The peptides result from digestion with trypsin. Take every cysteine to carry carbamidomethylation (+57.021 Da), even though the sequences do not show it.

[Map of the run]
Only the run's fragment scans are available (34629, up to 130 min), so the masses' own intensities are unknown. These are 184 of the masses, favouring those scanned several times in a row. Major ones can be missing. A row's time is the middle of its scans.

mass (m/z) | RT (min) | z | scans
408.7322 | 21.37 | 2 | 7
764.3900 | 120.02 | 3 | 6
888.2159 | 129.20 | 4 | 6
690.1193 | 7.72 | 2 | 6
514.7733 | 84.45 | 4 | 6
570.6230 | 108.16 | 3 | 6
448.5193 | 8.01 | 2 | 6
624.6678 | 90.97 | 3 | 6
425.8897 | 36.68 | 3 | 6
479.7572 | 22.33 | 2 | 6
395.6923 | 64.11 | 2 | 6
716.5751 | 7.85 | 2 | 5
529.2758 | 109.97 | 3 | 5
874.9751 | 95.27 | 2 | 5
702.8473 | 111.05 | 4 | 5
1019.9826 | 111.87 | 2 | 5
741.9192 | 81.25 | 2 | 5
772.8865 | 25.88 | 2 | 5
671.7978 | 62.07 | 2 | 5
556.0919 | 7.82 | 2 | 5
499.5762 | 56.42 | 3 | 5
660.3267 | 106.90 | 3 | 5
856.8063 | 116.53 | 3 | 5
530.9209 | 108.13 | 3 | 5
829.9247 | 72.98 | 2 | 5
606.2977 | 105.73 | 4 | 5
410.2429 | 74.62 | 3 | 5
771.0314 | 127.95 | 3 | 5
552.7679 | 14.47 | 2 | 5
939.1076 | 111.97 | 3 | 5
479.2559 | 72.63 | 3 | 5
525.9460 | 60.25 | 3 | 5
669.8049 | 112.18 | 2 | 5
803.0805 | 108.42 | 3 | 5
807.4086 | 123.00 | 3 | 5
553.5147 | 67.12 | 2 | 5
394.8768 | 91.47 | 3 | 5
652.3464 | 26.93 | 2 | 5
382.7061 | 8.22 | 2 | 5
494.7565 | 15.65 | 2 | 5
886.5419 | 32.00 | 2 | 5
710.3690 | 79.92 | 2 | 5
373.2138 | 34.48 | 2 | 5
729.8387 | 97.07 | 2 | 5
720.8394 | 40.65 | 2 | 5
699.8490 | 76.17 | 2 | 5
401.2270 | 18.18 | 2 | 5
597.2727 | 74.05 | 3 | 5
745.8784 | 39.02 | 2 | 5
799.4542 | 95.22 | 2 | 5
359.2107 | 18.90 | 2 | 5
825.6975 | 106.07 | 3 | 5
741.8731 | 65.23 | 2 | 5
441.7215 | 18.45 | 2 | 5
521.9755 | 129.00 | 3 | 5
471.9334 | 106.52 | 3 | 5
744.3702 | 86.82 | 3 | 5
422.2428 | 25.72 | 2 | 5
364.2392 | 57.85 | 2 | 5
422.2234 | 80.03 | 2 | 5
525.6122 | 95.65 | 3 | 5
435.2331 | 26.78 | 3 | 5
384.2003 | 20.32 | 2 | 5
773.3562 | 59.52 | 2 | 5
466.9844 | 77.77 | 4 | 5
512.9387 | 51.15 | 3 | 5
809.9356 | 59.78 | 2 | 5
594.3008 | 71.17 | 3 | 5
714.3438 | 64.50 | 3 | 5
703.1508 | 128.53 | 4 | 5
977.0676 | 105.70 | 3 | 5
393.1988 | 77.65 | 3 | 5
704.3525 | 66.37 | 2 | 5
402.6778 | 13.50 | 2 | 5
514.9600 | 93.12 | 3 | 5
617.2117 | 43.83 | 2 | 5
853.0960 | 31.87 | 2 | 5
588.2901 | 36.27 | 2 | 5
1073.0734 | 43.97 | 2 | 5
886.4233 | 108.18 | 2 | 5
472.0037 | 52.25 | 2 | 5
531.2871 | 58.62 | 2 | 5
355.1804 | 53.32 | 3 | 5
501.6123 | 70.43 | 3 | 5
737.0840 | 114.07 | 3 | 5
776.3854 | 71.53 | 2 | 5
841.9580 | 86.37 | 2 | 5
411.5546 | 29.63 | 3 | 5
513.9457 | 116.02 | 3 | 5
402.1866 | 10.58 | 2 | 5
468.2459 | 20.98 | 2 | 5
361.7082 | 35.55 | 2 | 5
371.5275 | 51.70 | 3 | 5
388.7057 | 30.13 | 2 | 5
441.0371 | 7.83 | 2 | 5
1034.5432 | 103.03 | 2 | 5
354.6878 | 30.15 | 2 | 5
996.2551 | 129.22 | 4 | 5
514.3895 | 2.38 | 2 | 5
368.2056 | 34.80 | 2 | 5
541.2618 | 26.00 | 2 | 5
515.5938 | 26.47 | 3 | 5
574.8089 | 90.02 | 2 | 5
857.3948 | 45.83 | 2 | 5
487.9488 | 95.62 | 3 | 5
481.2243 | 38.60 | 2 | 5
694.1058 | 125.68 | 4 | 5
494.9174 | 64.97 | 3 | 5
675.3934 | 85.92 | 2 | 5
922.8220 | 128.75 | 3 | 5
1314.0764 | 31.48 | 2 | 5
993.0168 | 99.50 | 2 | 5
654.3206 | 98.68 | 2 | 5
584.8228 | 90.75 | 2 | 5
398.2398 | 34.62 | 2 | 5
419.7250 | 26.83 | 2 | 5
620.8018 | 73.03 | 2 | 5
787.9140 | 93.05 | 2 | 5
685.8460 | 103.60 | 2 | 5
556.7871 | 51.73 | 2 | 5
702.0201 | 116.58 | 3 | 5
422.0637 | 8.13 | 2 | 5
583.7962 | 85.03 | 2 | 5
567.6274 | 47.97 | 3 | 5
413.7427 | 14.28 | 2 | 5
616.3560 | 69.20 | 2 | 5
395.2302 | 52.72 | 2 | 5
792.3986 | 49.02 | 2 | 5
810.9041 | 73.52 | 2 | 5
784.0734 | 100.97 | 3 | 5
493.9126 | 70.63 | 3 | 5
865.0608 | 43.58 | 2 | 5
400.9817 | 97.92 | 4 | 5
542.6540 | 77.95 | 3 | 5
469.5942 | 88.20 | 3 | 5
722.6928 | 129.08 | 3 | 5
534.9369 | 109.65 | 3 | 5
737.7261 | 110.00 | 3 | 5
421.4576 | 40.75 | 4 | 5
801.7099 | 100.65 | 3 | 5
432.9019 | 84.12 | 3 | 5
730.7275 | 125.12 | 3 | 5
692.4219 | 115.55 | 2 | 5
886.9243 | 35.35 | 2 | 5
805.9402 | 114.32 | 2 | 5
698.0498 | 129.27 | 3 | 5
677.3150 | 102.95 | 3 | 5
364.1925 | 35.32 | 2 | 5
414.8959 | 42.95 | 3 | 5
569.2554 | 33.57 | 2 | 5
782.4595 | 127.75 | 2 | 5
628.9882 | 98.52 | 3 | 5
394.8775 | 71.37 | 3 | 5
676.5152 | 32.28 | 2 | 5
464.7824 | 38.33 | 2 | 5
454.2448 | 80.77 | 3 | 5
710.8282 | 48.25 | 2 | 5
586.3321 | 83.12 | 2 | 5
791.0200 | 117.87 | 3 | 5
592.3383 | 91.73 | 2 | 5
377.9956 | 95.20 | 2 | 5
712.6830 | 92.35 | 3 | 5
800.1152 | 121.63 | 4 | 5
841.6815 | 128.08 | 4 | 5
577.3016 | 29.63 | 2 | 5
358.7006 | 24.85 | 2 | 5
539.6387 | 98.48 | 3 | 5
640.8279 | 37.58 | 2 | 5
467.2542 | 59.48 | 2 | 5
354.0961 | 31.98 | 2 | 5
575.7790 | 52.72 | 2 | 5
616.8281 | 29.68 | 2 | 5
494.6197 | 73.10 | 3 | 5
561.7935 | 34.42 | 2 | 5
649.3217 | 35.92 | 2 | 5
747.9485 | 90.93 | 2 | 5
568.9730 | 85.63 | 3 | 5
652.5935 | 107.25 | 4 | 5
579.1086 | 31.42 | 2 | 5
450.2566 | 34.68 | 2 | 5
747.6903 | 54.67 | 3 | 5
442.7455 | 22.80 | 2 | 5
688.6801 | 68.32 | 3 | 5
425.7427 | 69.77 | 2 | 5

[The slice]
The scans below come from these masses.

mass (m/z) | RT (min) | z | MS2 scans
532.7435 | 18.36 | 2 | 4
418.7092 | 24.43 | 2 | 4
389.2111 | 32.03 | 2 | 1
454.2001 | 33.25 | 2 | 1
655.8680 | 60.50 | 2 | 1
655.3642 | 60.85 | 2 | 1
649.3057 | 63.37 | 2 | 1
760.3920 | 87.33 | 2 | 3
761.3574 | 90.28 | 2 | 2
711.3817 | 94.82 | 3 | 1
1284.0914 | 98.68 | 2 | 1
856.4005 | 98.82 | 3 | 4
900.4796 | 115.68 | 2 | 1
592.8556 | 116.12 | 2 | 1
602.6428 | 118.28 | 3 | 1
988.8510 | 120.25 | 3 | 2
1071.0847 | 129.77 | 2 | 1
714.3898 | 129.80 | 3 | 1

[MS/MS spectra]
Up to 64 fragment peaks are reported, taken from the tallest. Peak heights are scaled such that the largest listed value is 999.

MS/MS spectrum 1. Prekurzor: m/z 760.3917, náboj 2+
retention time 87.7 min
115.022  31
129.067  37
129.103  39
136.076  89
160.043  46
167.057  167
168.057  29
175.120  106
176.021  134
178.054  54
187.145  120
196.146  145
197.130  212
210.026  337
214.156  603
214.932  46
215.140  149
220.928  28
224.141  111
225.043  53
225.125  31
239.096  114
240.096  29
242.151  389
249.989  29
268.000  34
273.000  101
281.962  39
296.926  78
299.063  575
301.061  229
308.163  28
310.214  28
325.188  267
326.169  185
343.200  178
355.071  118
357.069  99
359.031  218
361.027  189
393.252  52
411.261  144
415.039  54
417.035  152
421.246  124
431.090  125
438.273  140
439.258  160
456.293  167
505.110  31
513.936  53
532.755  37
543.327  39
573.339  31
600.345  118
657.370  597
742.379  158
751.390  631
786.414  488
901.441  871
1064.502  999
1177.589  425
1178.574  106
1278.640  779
Call: QLTLYDEGGSPLAR (99%)
Labelled peaks: Imm-Y (136.076), y1 (175.120), LT-CO internal (187.145), LT-H2O internal (197.130), a2 (214.156), LT internal (215.140), b2-H2O (224.141), b2-NH3 (225.125), b2 (242.151), b3-H2O (325.188), b3-NH3 (326.169), b3 (343.200), b4-H2O (438.273), b4-NH3 (439.258), y4 (456.293), y10²⁺ (532.755), y5 (543.327), y6 (600.345), y7 (657.370), precursor-H2O²⁺ (751.390), y8 (786.414), y9 (901.441), b10 (1064.502), y11 (1177.589), y12 (1278.640)

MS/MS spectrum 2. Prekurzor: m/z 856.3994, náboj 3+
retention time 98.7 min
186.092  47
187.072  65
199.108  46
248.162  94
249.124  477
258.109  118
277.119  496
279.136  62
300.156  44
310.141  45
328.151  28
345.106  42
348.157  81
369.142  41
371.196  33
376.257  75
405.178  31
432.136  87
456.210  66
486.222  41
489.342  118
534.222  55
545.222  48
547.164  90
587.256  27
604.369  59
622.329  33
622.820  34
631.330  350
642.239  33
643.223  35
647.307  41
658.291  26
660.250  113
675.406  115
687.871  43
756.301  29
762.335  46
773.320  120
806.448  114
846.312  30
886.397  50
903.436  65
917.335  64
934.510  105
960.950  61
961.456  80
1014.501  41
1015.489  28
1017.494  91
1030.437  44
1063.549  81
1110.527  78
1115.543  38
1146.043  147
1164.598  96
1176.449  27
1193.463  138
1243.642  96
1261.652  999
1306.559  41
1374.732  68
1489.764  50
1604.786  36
Call: FEAGELDSNDDIPTEQMADLKTK (99%)
Labelled peaks: GE internal (187.072), PT internal (199.108), y2 (248.162), a2 (249.124), EQ internal (258.109), b2 (277.119), GEL internal (300.156), PTE-H2O internal (310.141), PTE internal (328.151), NDD internal (345.106), b3 (348.157), AGEL internal (371.196), y3 (376.257), b4 (405.178), DSND internal (432.136), PTEQ internal (456.210), y4 (489.342), b5 (534.222), PTEQM internal (587.256), y5 (604.369), y11-H2O²⁺ (622.329), y11-NH3²⁺ (622.820), y11²⁺ (631.330), b6 (647.307), PTEQMA internal (658.291), y6 (675.406), y12²⁺ (687.871), b7 (762.335), y7 (806.448), y16²⁺ (903.436), y8 (934.510), y17²⁺ (960.950), y17²⁺ isotope (961.456), y18²⁺ (1017.494), y9 (1063.549), y20²⁺ (1110.527), y21²⁺ (1146.043), y10 (1164.598), b11 (1193.463), y11-H2O (1243.642), y11 (1261.652), b12 (1306.559), y12 (1374.732), y13 (1489.764), y14 (1604.786)

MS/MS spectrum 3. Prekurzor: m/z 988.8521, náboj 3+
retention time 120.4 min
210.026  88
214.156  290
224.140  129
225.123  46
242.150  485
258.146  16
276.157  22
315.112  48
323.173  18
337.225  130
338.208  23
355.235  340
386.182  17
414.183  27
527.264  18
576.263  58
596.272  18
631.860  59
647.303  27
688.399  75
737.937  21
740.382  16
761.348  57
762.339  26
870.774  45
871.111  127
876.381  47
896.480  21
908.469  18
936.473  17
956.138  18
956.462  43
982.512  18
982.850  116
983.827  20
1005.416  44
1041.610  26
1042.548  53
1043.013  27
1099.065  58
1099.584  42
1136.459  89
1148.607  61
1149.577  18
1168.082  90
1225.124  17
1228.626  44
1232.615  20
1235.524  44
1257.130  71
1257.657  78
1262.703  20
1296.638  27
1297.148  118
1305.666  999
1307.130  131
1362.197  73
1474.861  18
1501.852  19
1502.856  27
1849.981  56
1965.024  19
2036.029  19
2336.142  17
Call: QLIPGCVINVRPIGVLVMEDNAGQDEK (99%)
Labelled peaks: a2 (214.156), b2-H2O (224.140), b2-NH3 (225.123), b2 (242.150), y2-H2O (258.146), y2 (276.157), PGC internal (315.112), b3-H2O (337.225), b3-NH3 (338.208), b3 (355.235), PGCV internal (414.183), PGCVI internal (527.264), y5 (576.263), y6 (647.303), y7 (761.348), y24³⁺ (870.774), y24³⁺ isotope (871.111), y8 (876.381), y25³⁺ (908.469), precursor-H2O³⁺ (982.850), y9 (1005.416), y20²⁺ (1099.065), y10 (1136.459), y21²⁺ (1148.607), y22²⁺ (1228.626), y11 (1235.524), y23²⁺ (1257.130), y24-H2O²⁺ (1296.638), y24-NH3²⁺ (1297.148), y24²⁺ (1305.666), y25²⁺ (1362.197)

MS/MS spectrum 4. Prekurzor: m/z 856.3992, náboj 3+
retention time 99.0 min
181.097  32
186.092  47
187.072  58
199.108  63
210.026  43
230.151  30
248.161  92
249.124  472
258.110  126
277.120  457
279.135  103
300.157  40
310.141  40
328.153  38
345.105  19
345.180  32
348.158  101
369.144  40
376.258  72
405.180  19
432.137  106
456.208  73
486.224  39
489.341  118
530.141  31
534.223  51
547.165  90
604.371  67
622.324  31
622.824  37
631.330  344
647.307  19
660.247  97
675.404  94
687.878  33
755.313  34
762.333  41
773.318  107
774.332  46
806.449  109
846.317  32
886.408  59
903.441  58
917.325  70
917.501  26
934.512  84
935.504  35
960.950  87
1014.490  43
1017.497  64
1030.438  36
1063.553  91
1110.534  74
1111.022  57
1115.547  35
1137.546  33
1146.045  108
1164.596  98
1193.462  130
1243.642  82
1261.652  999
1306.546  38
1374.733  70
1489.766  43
Same precursor as scan 2 and at about the same time. Shared peaks include that scan's y12, y12²⁺, y13, y16²⁺, y17²⁺, y18²⁺, y20²⁺ and y21²⁺.
Call: FEAGELDSNDDIPTEQMADLKTK (99%)
Labelled peaks: PT-H2O internal (181.097), GE internal (187.072), PT internal (199.108), y2-H2O (230.151), y2 (248.161), a2 (249.124), EQ internal (258.110), b2 (277.120), GEL internal (300.157), PTE-H2O internal (310.141), PTE internal (328.153), NDD internal (345.105), b3 (348.158), y3 (376.258), b4 (405.180), DSND internal (432.137), PTEQ internal (456.208), y4 (489.341), b5 (534.223), y5 (604.371), y11-H2O²⁺ (622.324), y11-H2O²⁺ isotope (622.824), y11²⁺ (631.330), b6 (647.307), y6 (675.404), y12²⁺ (687.878), b7 (762.333), y7 (806.449), y16²⁺ (903.441), y8 (934.512), y17²⁺ (960.950), y18²⁺ (1017.497), y9 (1063.553), y20²⁺ (1110.534), y21²⁺ (1146.045), y10 (1164.596), b11 (1193.462), y11-H2O (1243.642), y11 (1261.652), b12 (1306.546), y12 (1374.733), y13 (1489.766)

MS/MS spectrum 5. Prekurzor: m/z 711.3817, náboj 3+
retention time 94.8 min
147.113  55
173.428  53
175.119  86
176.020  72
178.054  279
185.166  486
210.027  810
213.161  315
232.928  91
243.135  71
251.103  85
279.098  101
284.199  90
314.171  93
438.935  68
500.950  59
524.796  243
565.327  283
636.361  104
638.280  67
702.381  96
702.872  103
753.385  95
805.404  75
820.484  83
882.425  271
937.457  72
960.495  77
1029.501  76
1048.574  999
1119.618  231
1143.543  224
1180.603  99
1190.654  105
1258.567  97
Call: VIAELEGTQAAPMALAPHGVR via the M+1 peak (95%)
Labelled peaks: y1 (175.119), a2 (185.166), b2 (213.161), EL internal (243.135), b3 (284.199), IAE internal (314.171), y10²⁺ (524.796), y5 (565.327), y6 (636.361), y8 (820.484), y10 (1048.574), y11 (1119.618), y12 (1190.654)

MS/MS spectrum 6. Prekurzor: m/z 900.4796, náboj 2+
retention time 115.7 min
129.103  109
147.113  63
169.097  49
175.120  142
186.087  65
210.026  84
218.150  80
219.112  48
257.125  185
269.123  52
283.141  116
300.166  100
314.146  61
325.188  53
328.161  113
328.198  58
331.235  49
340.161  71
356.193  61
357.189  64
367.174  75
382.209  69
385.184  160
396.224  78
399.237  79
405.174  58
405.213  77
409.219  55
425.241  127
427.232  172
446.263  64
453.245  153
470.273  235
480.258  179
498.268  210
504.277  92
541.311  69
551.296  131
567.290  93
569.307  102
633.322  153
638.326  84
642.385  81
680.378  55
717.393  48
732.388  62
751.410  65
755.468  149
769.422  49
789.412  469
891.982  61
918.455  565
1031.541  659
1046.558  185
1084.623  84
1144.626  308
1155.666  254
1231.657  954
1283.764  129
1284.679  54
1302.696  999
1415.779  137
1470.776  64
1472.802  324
Call: AAGGAGLASLIEGVEVTER (99%)
Labelled peaks: y1 (175.120), AGG internal (186.087), b4 (257.125), a5 (300.166), b5 (328.161), a6 (357.189), b6-H2O (367.174), b6 (385.184), y3 (405.213), a7 (470.273), b7-H2O (480.258), b7 (498.268), y4 (504.277), a8 (541.311), b8-H2O (551.296), b8 (569.307), y5 (633.322), b9-H2O (638.326), y6 (732.388), b10-H2O (751.410), b10 (769.422), y7 (789.412), y8 (918.455), y9 (1031.541), y10 (1144.626), y11 (1231.657), y12-H2O (1284.679), y12 (1302.696), y13 (1415.779), y14 (1472.802)
Probable second peptide in the scan: AFGELKADTLPLVDIAK (2+, m/z 901.01): y1 (147.113), y2 (218.150), b2 (219.112), y3 (331.235), y4 (446.263), b7 (717.393), y7 (755.468), b10 (1046.558), y10 (1084.623), y11 (1155.666), y12 (1283.764)

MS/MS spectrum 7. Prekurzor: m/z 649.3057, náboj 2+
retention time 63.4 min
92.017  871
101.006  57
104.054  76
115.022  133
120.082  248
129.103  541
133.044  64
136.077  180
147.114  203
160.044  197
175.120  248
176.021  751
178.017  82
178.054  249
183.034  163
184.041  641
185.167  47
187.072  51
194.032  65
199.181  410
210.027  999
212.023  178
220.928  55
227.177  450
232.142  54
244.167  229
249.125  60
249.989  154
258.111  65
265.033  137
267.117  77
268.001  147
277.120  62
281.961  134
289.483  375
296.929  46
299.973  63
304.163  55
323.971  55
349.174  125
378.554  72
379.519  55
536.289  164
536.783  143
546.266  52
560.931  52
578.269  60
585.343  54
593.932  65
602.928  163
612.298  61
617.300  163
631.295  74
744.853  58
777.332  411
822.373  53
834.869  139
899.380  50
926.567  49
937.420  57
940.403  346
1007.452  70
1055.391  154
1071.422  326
Call: ILMYCAANEGR (99%)
Labelled peaks: Imm-M (104.054), Imm-C(cam) (133.044), Imm-Y (136.077), y1 (175.120), a2 (199.181), b2 (227.177), y2 (232.142), y5 (546.266), y6 (617.300), y7 (777.332), b8 (937.420), y8 (940.403), y9 (1071.422)

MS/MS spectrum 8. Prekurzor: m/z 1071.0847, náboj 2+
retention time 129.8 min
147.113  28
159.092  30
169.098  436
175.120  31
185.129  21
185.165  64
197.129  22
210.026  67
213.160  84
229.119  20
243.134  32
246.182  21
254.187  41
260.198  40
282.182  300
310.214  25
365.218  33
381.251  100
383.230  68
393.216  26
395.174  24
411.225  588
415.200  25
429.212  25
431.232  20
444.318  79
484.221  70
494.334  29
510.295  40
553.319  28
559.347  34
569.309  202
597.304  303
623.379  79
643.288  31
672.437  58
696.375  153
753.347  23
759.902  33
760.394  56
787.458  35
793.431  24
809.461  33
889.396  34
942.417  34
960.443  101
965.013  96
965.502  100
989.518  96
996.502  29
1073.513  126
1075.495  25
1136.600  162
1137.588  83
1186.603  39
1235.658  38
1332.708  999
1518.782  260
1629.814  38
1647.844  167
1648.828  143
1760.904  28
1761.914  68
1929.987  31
Call: VIPAIEWPVFSDDIDAILK (99%)
Labelled peaks: y1 (147.113), Imm-W (159.092), PA internal (169.098), AI internal (185.129), a2 (185.165), PV internal (197.129), b2 (213.160), DI internal (229.119), IE internal (243.134), y2 (260.198), IPA internal (282.182), b3 (310.214), b4 (381.251), PAIE internal (411.225), IEW internal (429.212), PVFS internal (431.232), y4 (444.318), b5 (494.334), y5 (559.347), PAIEW internal (597.304), b6 (623.379), y6 (672.437), y13²⁺ (759.902), y7 (787.458), b7 (809.461), y17²⁺ (965.013), y9 (989.518), y10 (1136.600), y11 (1235.658), y12 (1332.708), y13 (1518.782), y14-H2O (1629.814), y14 (1647.844), y15 (1760.904)

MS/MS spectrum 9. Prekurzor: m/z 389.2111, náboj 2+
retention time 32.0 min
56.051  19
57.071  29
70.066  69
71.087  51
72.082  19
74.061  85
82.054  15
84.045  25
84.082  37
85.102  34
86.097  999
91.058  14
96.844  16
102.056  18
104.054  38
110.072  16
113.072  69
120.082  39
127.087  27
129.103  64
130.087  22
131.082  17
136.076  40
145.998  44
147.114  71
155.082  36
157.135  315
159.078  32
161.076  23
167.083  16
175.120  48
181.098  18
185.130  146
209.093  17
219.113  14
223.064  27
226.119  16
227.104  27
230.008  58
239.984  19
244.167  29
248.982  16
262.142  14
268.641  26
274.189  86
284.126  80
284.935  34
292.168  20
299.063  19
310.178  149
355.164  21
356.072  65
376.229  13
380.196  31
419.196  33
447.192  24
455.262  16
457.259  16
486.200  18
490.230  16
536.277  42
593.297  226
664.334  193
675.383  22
Call: LAGPEYK (98%)
Labelled peaks: Imm-P (70.066), Imm-E-H2O (84.045), Imm-K-NH3 (84.082), Imm-L/I (86.097), Imm-E (102.056), GP-CO internal (127.087), y1-H2O (129.103), y1-NH3 (130.087), Imm-Y (136.076), y1 (147.114), GP internal (155.082), a2 (157.135), b2 (185.130), PE-H2O internal (209.093), AGP internal (226.119), PE internal (227.104), y4²⁺ (268.641), GPE internal (284.126), y2-H2O (292.168), y2 (310.178), AGPE internal (355.164), GPEY internal (447.192), y4 (536.277), y5 (593.297), y6 (664.334)

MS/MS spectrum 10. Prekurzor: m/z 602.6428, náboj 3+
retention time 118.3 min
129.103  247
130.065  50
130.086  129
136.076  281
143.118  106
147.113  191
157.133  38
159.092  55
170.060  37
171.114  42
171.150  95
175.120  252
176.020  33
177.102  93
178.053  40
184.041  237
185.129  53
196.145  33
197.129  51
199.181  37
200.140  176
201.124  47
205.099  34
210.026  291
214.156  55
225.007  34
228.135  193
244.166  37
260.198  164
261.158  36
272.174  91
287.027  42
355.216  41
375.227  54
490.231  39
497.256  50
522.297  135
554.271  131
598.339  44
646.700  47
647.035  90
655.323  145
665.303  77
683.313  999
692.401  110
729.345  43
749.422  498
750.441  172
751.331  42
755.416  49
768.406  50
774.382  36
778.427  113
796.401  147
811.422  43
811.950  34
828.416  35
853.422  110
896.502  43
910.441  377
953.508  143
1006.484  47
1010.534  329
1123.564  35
Call: RPGADGEIGGFGGLFDLK (99%)
Labelled peaks: y1-H2O (129.103), y1-NH3 (130.086), IG-CO internal (143.118), y1 (147.113), IG internal (171.114), GF-CO internal (177.102), GF internal (205.099), IGG internal (228.135), y2 (260.198), y3 (375.227), b5 (497.256), y4 (522.297), b6 (554.271), a7 (655.323), b7-H2O (665.303), b7 (683.313), y6 (692.401), y7 (749.422), a8 (768.406), b8 (796.401), b9 (853.422), y8 (896.502), b10 (910.441), y9 (953.508), y10 (1010.534)

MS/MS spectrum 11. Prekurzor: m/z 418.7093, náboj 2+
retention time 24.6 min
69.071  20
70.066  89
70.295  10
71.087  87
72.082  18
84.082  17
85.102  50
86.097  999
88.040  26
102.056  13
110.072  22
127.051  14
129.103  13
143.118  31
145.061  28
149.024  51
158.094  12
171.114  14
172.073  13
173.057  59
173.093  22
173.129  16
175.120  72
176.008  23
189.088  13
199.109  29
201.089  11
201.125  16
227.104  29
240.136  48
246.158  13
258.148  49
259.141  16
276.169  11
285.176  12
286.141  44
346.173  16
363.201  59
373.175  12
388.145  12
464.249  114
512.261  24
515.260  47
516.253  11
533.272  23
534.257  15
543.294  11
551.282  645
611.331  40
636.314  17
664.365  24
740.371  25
Call: DGISTSTR (99%)
Labelled peaks: Imm-L/I (86.097), a1 (88.040), GI-CO internal (143.118), a2 (145.061), y1-NH3 (158.094), GI internal (171.114), b2 (173.057), IS-CO internal (173.129), y1 (175.120), ST internal (189.088), IS internal (201.125), a3 (258.148), y2-NH3 (259.141), y2 (276.169), b3 (286.141), y3-NH3 (346.173), y3 (363.201), b4 (373.175), y4 (464.249), y5-H2O (533.272), y5-NH3 (534.257), y5 (551.282), y6 (664.365)

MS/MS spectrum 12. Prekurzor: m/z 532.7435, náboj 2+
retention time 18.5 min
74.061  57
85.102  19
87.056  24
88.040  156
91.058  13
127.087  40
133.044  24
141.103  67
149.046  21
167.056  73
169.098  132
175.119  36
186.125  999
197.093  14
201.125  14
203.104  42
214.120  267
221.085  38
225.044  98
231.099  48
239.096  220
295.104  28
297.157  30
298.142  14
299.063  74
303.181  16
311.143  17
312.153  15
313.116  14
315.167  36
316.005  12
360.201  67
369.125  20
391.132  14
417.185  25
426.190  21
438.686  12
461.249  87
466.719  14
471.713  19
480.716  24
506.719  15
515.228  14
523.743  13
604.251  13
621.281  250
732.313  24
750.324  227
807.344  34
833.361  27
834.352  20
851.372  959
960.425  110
Call: NVTECTGGAR (99%)
Labelled peaks: Imm-T (74.061), a1 (87.056), Imm-C(cam) (133.044), y1 (175.119), a2 (186.125), b2-NH3 (197.093), VT internal (201.125), TE-CO internal (203.104), b2 (214.120), TE internal (231.099), b3-H2O (297.157), b3-NH3 (298.142), y3 (303.181), y6²⁺ (311.143), b3 (315.167), y4 (360.201), TEC internal (391.132), y8-H2O²⁺ (417.185), y8²⁺ (426.190), y5 (461.249), y9-H2O²⁺ (466.719), precursor-H2O²⁺ (523.743), y6 (621.281), y7-H2O (732.313), y7 (750.324), y8-H2O (833.361), y8-NH3 (834.352), y8 (851.372)

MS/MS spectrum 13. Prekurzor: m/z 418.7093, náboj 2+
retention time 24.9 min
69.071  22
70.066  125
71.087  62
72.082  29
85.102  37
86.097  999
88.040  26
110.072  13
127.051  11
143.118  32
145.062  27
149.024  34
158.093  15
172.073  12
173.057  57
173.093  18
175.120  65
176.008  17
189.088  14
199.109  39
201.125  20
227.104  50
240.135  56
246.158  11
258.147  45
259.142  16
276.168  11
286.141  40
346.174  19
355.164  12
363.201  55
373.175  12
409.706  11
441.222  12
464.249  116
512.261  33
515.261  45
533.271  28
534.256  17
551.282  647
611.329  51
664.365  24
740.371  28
The same precursor as scan 11 and at about the same time. Recurring here: that scan's b3, b4, y1, y2, y3, y4, y5 and y6.
Call: DGISTSTR (99%)
Labelled peaks: Imm-L/I (86.097), a1 (88.040), a2 (145.062), y1-NH3 (158.093), b2 (173.057), y1 (175.120), ST internal (189.088), IS internal (201.125), a3 (258.147), y2-NH3 (259.142), y2 (276.168), b3 (286.141), y3-NH3 (346.174), b4-H2O (355.164), y3 (363.201), b4 (373.175), precursor-H2O²⁺ (409.706), y4 (464.249), y5-H2O (533.271), y5-NH3 (534.256), y5 (551.282), y6 (664.365)

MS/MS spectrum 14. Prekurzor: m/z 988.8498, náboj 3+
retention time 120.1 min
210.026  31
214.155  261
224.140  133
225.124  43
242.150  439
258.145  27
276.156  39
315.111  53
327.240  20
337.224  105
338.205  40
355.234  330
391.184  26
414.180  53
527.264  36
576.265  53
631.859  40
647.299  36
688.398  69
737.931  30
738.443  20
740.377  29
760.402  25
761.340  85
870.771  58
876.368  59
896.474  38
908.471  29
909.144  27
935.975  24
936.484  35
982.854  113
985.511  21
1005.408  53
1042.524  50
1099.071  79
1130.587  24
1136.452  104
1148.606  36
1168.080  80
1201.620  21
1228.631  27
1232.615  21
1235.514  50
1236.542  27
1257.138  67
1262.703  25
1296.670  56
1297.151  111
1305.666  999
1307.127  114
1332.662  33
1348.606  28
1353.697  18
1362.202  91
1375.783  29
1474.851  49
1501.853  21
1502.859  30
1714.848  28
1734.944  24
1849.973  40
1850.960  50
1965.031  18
Same precursor as scan 3 and at about the same time. The peaks in common include scan 3's y20²⁺, y21²⁺, y22²⁺, y23²⁺, y24²⁺, y24³⁺, y25²⁺ and y25³⁺.
Call: QLIPGCVINVRPIGVLVMEDNAGQDEK (99%)
Labelled peaks: a2 (214.155), b2-H2O (224.140), b2-NH3 (225.124), b2 (242.150), y2-H2O (258.145), y2 (276.156), PGC internal (315.111), a3 (327.240), b3-H2O (337.224), b3-NH3 (338.205), b3 (355.234), y3 (391.184), PGCV internal (414.180), PGCVI internal (527.264), y5 (576.265), y6 (647.299), y7 (761.340), y24³⁺ (870.771), y8 (876.368), y25³⁺ (908.471), y17²⁺ (935.975), y17²⁺ isotope (936.484), precursor-H2O³⁺ (982.854), y18²⁺ (985.511), y9 (1005.408), y19²⁺ (1042.524), y20²⁺ (1099.071), y10 (1136.452), y21²⁺ (1148.606), y22²⁺ (1228.631), y11 (1235.514), y23²⁺ (1257.138), y24-H2O²⁺ (1296.670), y24-NH3²⁺ (1297.151), y24²⁺ (1305.666), y12 (1348.606), y25-NH3²⁺ (1353.697), y25²⁺ (1362.202), y16 (1714.848)

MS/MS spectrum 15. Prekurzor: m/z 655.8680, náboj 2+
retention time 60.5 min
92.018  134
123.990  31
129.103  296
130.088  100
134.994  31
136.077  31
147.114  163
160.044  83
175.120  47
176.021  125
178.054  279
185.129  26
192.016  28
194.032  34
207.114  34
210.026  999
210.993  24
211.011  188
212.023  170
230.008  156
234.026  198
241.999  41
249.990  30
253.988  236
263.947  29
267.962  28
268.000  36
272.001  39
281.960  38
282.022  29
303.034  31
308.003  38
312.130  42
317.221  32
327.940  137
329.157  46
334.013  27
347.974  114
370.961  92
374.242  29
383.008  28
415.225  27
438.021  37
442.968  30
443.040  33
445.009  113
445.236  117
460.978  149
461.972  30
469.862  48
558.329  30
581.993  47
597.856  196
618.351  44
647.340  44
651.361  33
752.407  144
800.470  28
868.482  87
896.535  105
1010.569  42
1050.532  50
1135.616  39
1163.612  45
Call: DGRLPVNPSGGLK via the M+1 peak (99%)
Labelled peaks: y1-H2O (129.103), y1-NH3 (130.088), y1 (147.114), b3-NH3 (312.130), y3 (317.221), b3 (329.157), y4 (374.242), y6 (558.329), y12²⁺ (597.856), b7 (752.407), y9 (868.482), b11 (1050.532), b12 (1163.612)

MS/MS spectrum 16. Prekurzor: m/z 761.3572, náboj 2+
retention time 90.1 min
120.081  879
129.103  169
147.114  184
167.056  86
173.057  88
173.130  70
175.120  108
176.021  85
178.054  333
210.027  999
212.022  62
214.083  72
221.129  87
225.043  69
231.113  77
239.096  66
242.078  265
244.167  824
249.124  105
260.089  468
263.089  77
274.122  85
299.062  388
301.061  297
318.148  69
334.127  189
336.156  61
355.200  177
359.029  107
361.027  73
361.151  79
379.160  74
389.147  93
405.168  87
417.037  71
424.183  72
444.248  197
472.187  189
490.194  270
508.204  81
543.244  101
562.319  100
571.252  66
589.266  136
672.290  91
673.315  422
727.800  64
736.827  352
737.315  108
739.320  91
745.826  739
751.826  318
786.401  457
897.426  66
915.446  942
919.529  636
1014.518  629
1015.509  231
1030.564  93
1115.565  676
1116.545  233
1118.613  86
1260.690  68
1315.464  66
Call: DGSFTVEINDAEPK (99%)
Labelled peaks: Imm-F (120.081), y1-H2O (129.103), y1 (147.114), b2 (173.057), FT-CO internal (221.129), FT-H2O internal (231.113), b3-H2O (242.078), y2 (244.167), FT internal (249.124), b3 (260.089), SFT-H2O internal (318.148), SFT internal (336.156), y3-H2O (355.200), b4-H2O (389.147), y4 (444.248), b5-H2O (490.194), b5 (508.204), b6-H2O (589.266), y6 (673.315), y7 (786.401), y8-H2O (897.426), y8 (915.446), y9 (1014.518), y10 (1115.565)

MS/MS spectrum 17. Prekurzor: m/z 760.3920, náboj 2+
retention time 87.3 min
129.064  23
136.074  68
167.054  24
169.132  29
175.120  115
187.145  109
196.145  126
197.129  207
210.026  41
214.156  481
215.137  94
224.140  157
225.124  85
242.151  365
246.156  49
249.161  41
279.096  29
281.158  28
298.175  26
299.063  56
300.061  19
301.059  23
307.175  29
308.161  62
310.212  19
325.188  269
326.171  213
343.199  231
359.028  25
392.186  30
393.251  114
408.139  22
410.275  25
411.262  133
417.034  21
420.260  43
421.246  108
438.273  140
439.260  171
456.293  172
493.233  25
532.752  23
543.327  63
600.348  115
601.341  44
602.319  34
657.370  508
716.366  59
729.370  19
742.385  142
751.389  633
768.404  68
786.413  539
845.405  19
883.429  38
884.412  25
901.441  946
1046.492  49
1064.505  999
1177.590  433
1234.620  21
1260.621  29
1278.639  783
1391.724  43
Same precursor as scan 1 and at about the same time. The peaks in common include that scan's y5, y6, y7, y8, y9, y10²⁺, y11 and y12.
Call: QLTLYDEGGSPLAR (99%)
Labelled peaks: Imm-Y (136.074), y1 (175.120), a2 (214.156), b2-H2O (224.140), b2-NH3 (225.124), b2 (242.151), y2 (246.156), SPL internal (298.175), b3-H2O (325.188), b3-NH3 (326.171), b3 (343.199), LYD internal (392.186), YDE internal (408.139), b4-H2O (438.273), b4-NH3 (439.260), y4 (456.293), TLYD internal (493.233), y10²⁺ (532.752), y5 (543.327), y6 (600.348), b5-H2O (601.341), b5-NH3 (602.319), y7 (657.370), b6-H2O (716.366), precursor-H2O²⁺ (751.389), y8-H2O (768.404), y8 (786.413), b7-H2O (845.405), y9-H2O (883.429), y9-NH3 (884.412), y9 (901.441), b10-H2O (1046.492), y11 (1177.590), y12-H2O (1260.621), y12 (1278.639), y13 (1391.724)

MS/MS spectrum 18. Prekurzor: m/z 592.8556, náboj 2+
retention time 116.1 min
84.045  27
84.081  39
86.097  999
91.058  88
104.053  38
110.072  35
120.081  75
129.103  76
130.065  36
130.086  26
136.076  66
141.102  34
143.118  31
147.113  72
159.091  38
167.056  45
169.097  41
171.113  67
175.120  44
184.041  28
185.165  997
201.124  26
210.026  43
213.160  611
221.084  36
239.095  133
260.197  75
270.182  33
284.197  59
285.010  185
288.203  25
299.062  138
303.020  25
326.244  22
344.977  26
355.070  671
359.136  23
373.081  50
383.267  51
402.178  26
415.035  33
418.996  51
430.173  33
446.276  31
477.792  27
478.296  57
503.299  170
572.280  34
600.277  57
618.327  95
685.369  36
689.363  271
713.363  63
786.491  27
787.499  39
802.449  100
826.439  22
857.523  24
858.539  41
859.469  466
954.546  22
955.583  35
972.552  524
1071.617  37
Call: LVLGIADGWLK (99%)
Labelled peaks: Imm-K-NH3 (84.081), Imm-L/I (86.097), y1-H2O (129.103), y1-NH3 (130.086), LG-CO internal (143.118), y1 (147.113), Imm-W (159.091), LG internal (171.113), a2 (185.165), b2 (213.160), y2 (260.197), VLG internal (270.182), LGI internal (284.197), b3 (326.244), DGW internal (359.136), b4 (383.267), ADGW internal (430.173), y3 (446.276), y4 (503.299), y5 (618.327), y6 (689.363), y7 (802.449), y8 (859.469), y9-H2O (954.546), y9 (972.552), y10 (1071.617)

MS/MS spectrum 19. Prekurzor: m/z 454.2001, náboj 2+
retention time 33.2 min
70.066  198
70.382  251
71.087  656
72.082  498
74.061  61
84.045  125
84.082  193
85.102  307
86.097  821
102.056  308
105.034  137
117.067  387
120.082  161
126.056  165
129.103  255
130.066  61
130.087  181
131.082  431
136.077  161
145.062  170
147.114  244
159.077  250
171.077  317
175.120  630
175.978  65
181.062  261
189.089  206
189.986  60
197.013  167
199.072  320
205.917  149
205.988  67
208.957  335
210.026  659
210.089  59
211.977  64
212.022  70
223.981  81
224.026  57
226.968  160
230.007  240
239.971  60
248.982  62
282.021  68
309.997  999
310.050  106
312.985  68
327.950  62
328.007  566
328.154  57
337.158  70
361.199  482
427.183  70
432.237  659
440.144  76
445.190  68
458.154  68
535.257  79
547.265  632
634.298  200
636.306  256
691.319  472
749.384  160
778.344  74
Call: ESGSDAWR (99%)
Labelled peaks: Imm-E-H2O (84.045), a1 (102.056), y1 (175.120), a2 (189.089), b2-H2O (199.072), y6-H2O²⁺ (337.158), y2 (361.199), y3 (432.237), b5-H2O (458.154), y4 (547.265), y5 (634.298), y6 (691.319), y7 (778.344)

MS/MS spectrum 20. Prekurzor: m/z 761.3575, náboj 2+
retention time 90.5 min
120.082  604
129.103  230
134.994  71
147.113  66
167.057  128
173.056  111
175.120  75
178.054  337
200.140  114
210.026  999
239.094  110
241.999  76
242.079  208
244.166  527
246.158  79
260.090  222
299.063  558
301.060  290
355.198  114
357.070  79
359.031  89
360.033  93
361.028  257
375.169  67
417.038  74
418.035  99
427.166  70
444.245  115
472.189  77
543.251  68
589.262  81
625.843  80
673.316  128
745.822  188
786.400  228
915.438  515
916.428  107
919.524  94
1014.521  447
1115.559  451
Same precursor as scan 16 and at about the same time. Recurring here: that scan's y1, y2, y4, y6, y7, y8, y9 and y10.
Call: DGSFTVEINDAEPK (99%)
Labelled peaks: Imm-F (120.082), y1-H2O (129.103), y1 (147.113), b2 (173.056), b3-H2O (242.079), y2 (244.166), b3 (260.090), y3-H2O (355.198), y4 (444.245), b6-H2O (589.262), y6 (673.316), y7 (786.400), y8 (915.438), y9 (1014.521), y10 (1115.559)

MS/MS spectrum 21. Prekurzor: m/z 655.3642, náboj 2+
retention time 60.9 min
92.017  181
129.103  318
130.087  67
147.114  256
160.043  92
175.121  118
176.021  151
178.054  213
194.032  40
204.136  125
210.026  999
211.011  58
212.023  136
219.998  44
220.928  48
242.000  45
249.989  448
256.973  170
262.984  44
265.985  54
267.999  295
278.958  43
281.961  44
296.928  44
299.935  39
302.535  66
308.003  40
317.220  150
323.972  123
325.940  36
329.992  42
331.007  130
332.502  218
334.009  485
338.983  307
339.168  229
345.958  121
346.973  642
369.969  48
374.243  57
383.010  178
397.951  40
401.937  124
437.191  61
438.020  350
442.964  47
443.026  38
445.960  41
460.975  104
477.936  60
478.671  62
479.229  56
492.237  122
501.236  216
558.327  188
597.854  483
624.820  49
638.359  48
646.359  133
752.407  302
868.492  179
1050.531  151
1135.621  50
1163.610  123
Call: DGRLPVNPSGGLK (99%)
Labelled peaks: y1-H2O (129.103), y1-NH3 (130.087), y1 (147.114), y3 (317.220), y4 (374.243), y6 (558.327), y12²⁺ (597.854), b6 (638.359), precursor-H2O²⁺ (646.359), b7 (752.407), y9 (868.492), b11 (1050.531), a12 (1135.621), b12 (1163.610)

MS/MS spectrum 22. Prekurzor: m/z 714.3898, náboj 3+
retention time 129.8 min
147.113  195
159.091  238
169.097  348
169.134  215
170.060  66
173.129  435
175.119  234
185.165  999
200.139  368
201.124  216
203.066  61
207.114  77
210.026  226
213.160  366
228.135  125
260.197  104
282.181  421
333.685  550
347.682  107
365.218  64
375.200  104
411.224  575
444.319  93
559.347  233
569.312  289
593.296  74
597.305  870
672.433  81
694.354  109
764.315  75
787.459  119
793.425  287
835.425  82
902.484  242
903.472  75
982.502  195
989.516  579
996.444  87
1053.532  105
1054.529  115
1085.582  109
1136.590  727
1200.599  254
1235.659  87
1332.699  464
Same neutral mass as scan 8, at another charge and at about the same time. Shared peaks include that scan's y4, y5, y6, y7, y9, y10, y11 and y12.
Call: VIPAIEWPVFSDDIDAILK (99%)
Labelled peaks: y1 (147.113), Imm-W (159.091), a2 (185.165), b2 (213.160), y2 (260.197), IPA internal (282.181), PAIE internal (411.224), y4 (444.319), y5 (559.347), PAIEW internal (597.305), y6 (672.433), PAIEWP internal (694.354), y7 (787.459), y8 (902.484), y9 (989.516), y10 (1136.590), y11 (1235.659), y12 (1332.699)
Probable second peptide in the scan: NLFAFLETMVDK (2+, m/z 714.37): b2 (228.135), y5 (593.296), y7 (835.425), y9 (1053.532), y10 (1200.599)

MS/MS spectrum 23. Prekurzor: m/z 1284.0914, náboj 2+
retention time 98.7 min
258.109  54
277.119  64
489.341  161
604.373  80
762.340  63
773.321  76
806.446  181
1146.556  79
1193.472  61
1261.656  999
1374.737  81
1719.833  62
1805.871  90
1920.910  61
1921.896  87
The same neutral mass as scan 4, in a different charge state and at about the same time. The peaks in common include that scan's b2, b7, b11, y4, y5, y7, y11 and y12.
Call: FEAGELDSNDDIPTEQMADLKTK (90%)
Labelled peaks: EQ internal (258.109), b2 (277.119), y4 (489.341), y5 (604.373), b7 (762.340), y7 (806.446), b11 (1193.472), y11 (1261.656), y12 (1374.737), y16 (1805.871), y17 (1920.910)

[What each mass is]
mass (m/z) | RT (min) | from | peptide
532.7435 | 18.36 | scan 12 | NVTECTGGAR
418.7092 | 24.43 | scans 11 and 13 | DGISTSTR
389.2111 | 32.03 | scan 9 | LAGPEYK
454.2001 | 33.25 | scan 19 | ESGSDAWR
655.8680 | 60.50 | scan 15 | DGRLPVNPSGGLK via the M+1 peak
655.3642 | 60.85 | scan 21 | DGRLPVNPSGGLK
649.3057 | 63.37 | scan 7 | ILMYCAANEGR
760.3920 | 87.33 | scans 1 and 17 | QLTLYDEGGSPLAR
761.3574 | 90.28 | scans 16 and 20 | DGSFTVEINDAEPK
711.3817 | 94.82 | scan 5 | VIAELEGTQAAPMALAPHGVR via the M+1 peak
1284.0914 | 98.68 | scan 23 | FEAGELDSNDDIPTEQMADLKTK
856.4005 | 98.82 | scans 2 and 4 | FEAGELDSNDDIPTEQMADLKTK
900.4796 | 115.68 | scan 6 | AAGGAGLASLIEGVEVTER
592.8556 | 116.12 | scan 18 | LVLGIADGWLK
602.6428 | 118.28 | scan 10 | RPGADGEIGGFGGLFDLK
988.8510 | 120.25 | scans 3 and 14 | QLIPGCVINVRPIGVLVMEDNAGQDEK
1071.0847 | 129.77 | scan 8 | VIPAIEWPVFSDDIDAILK
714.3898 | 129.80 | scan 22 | VIPAIEWPVFSDDIDAILK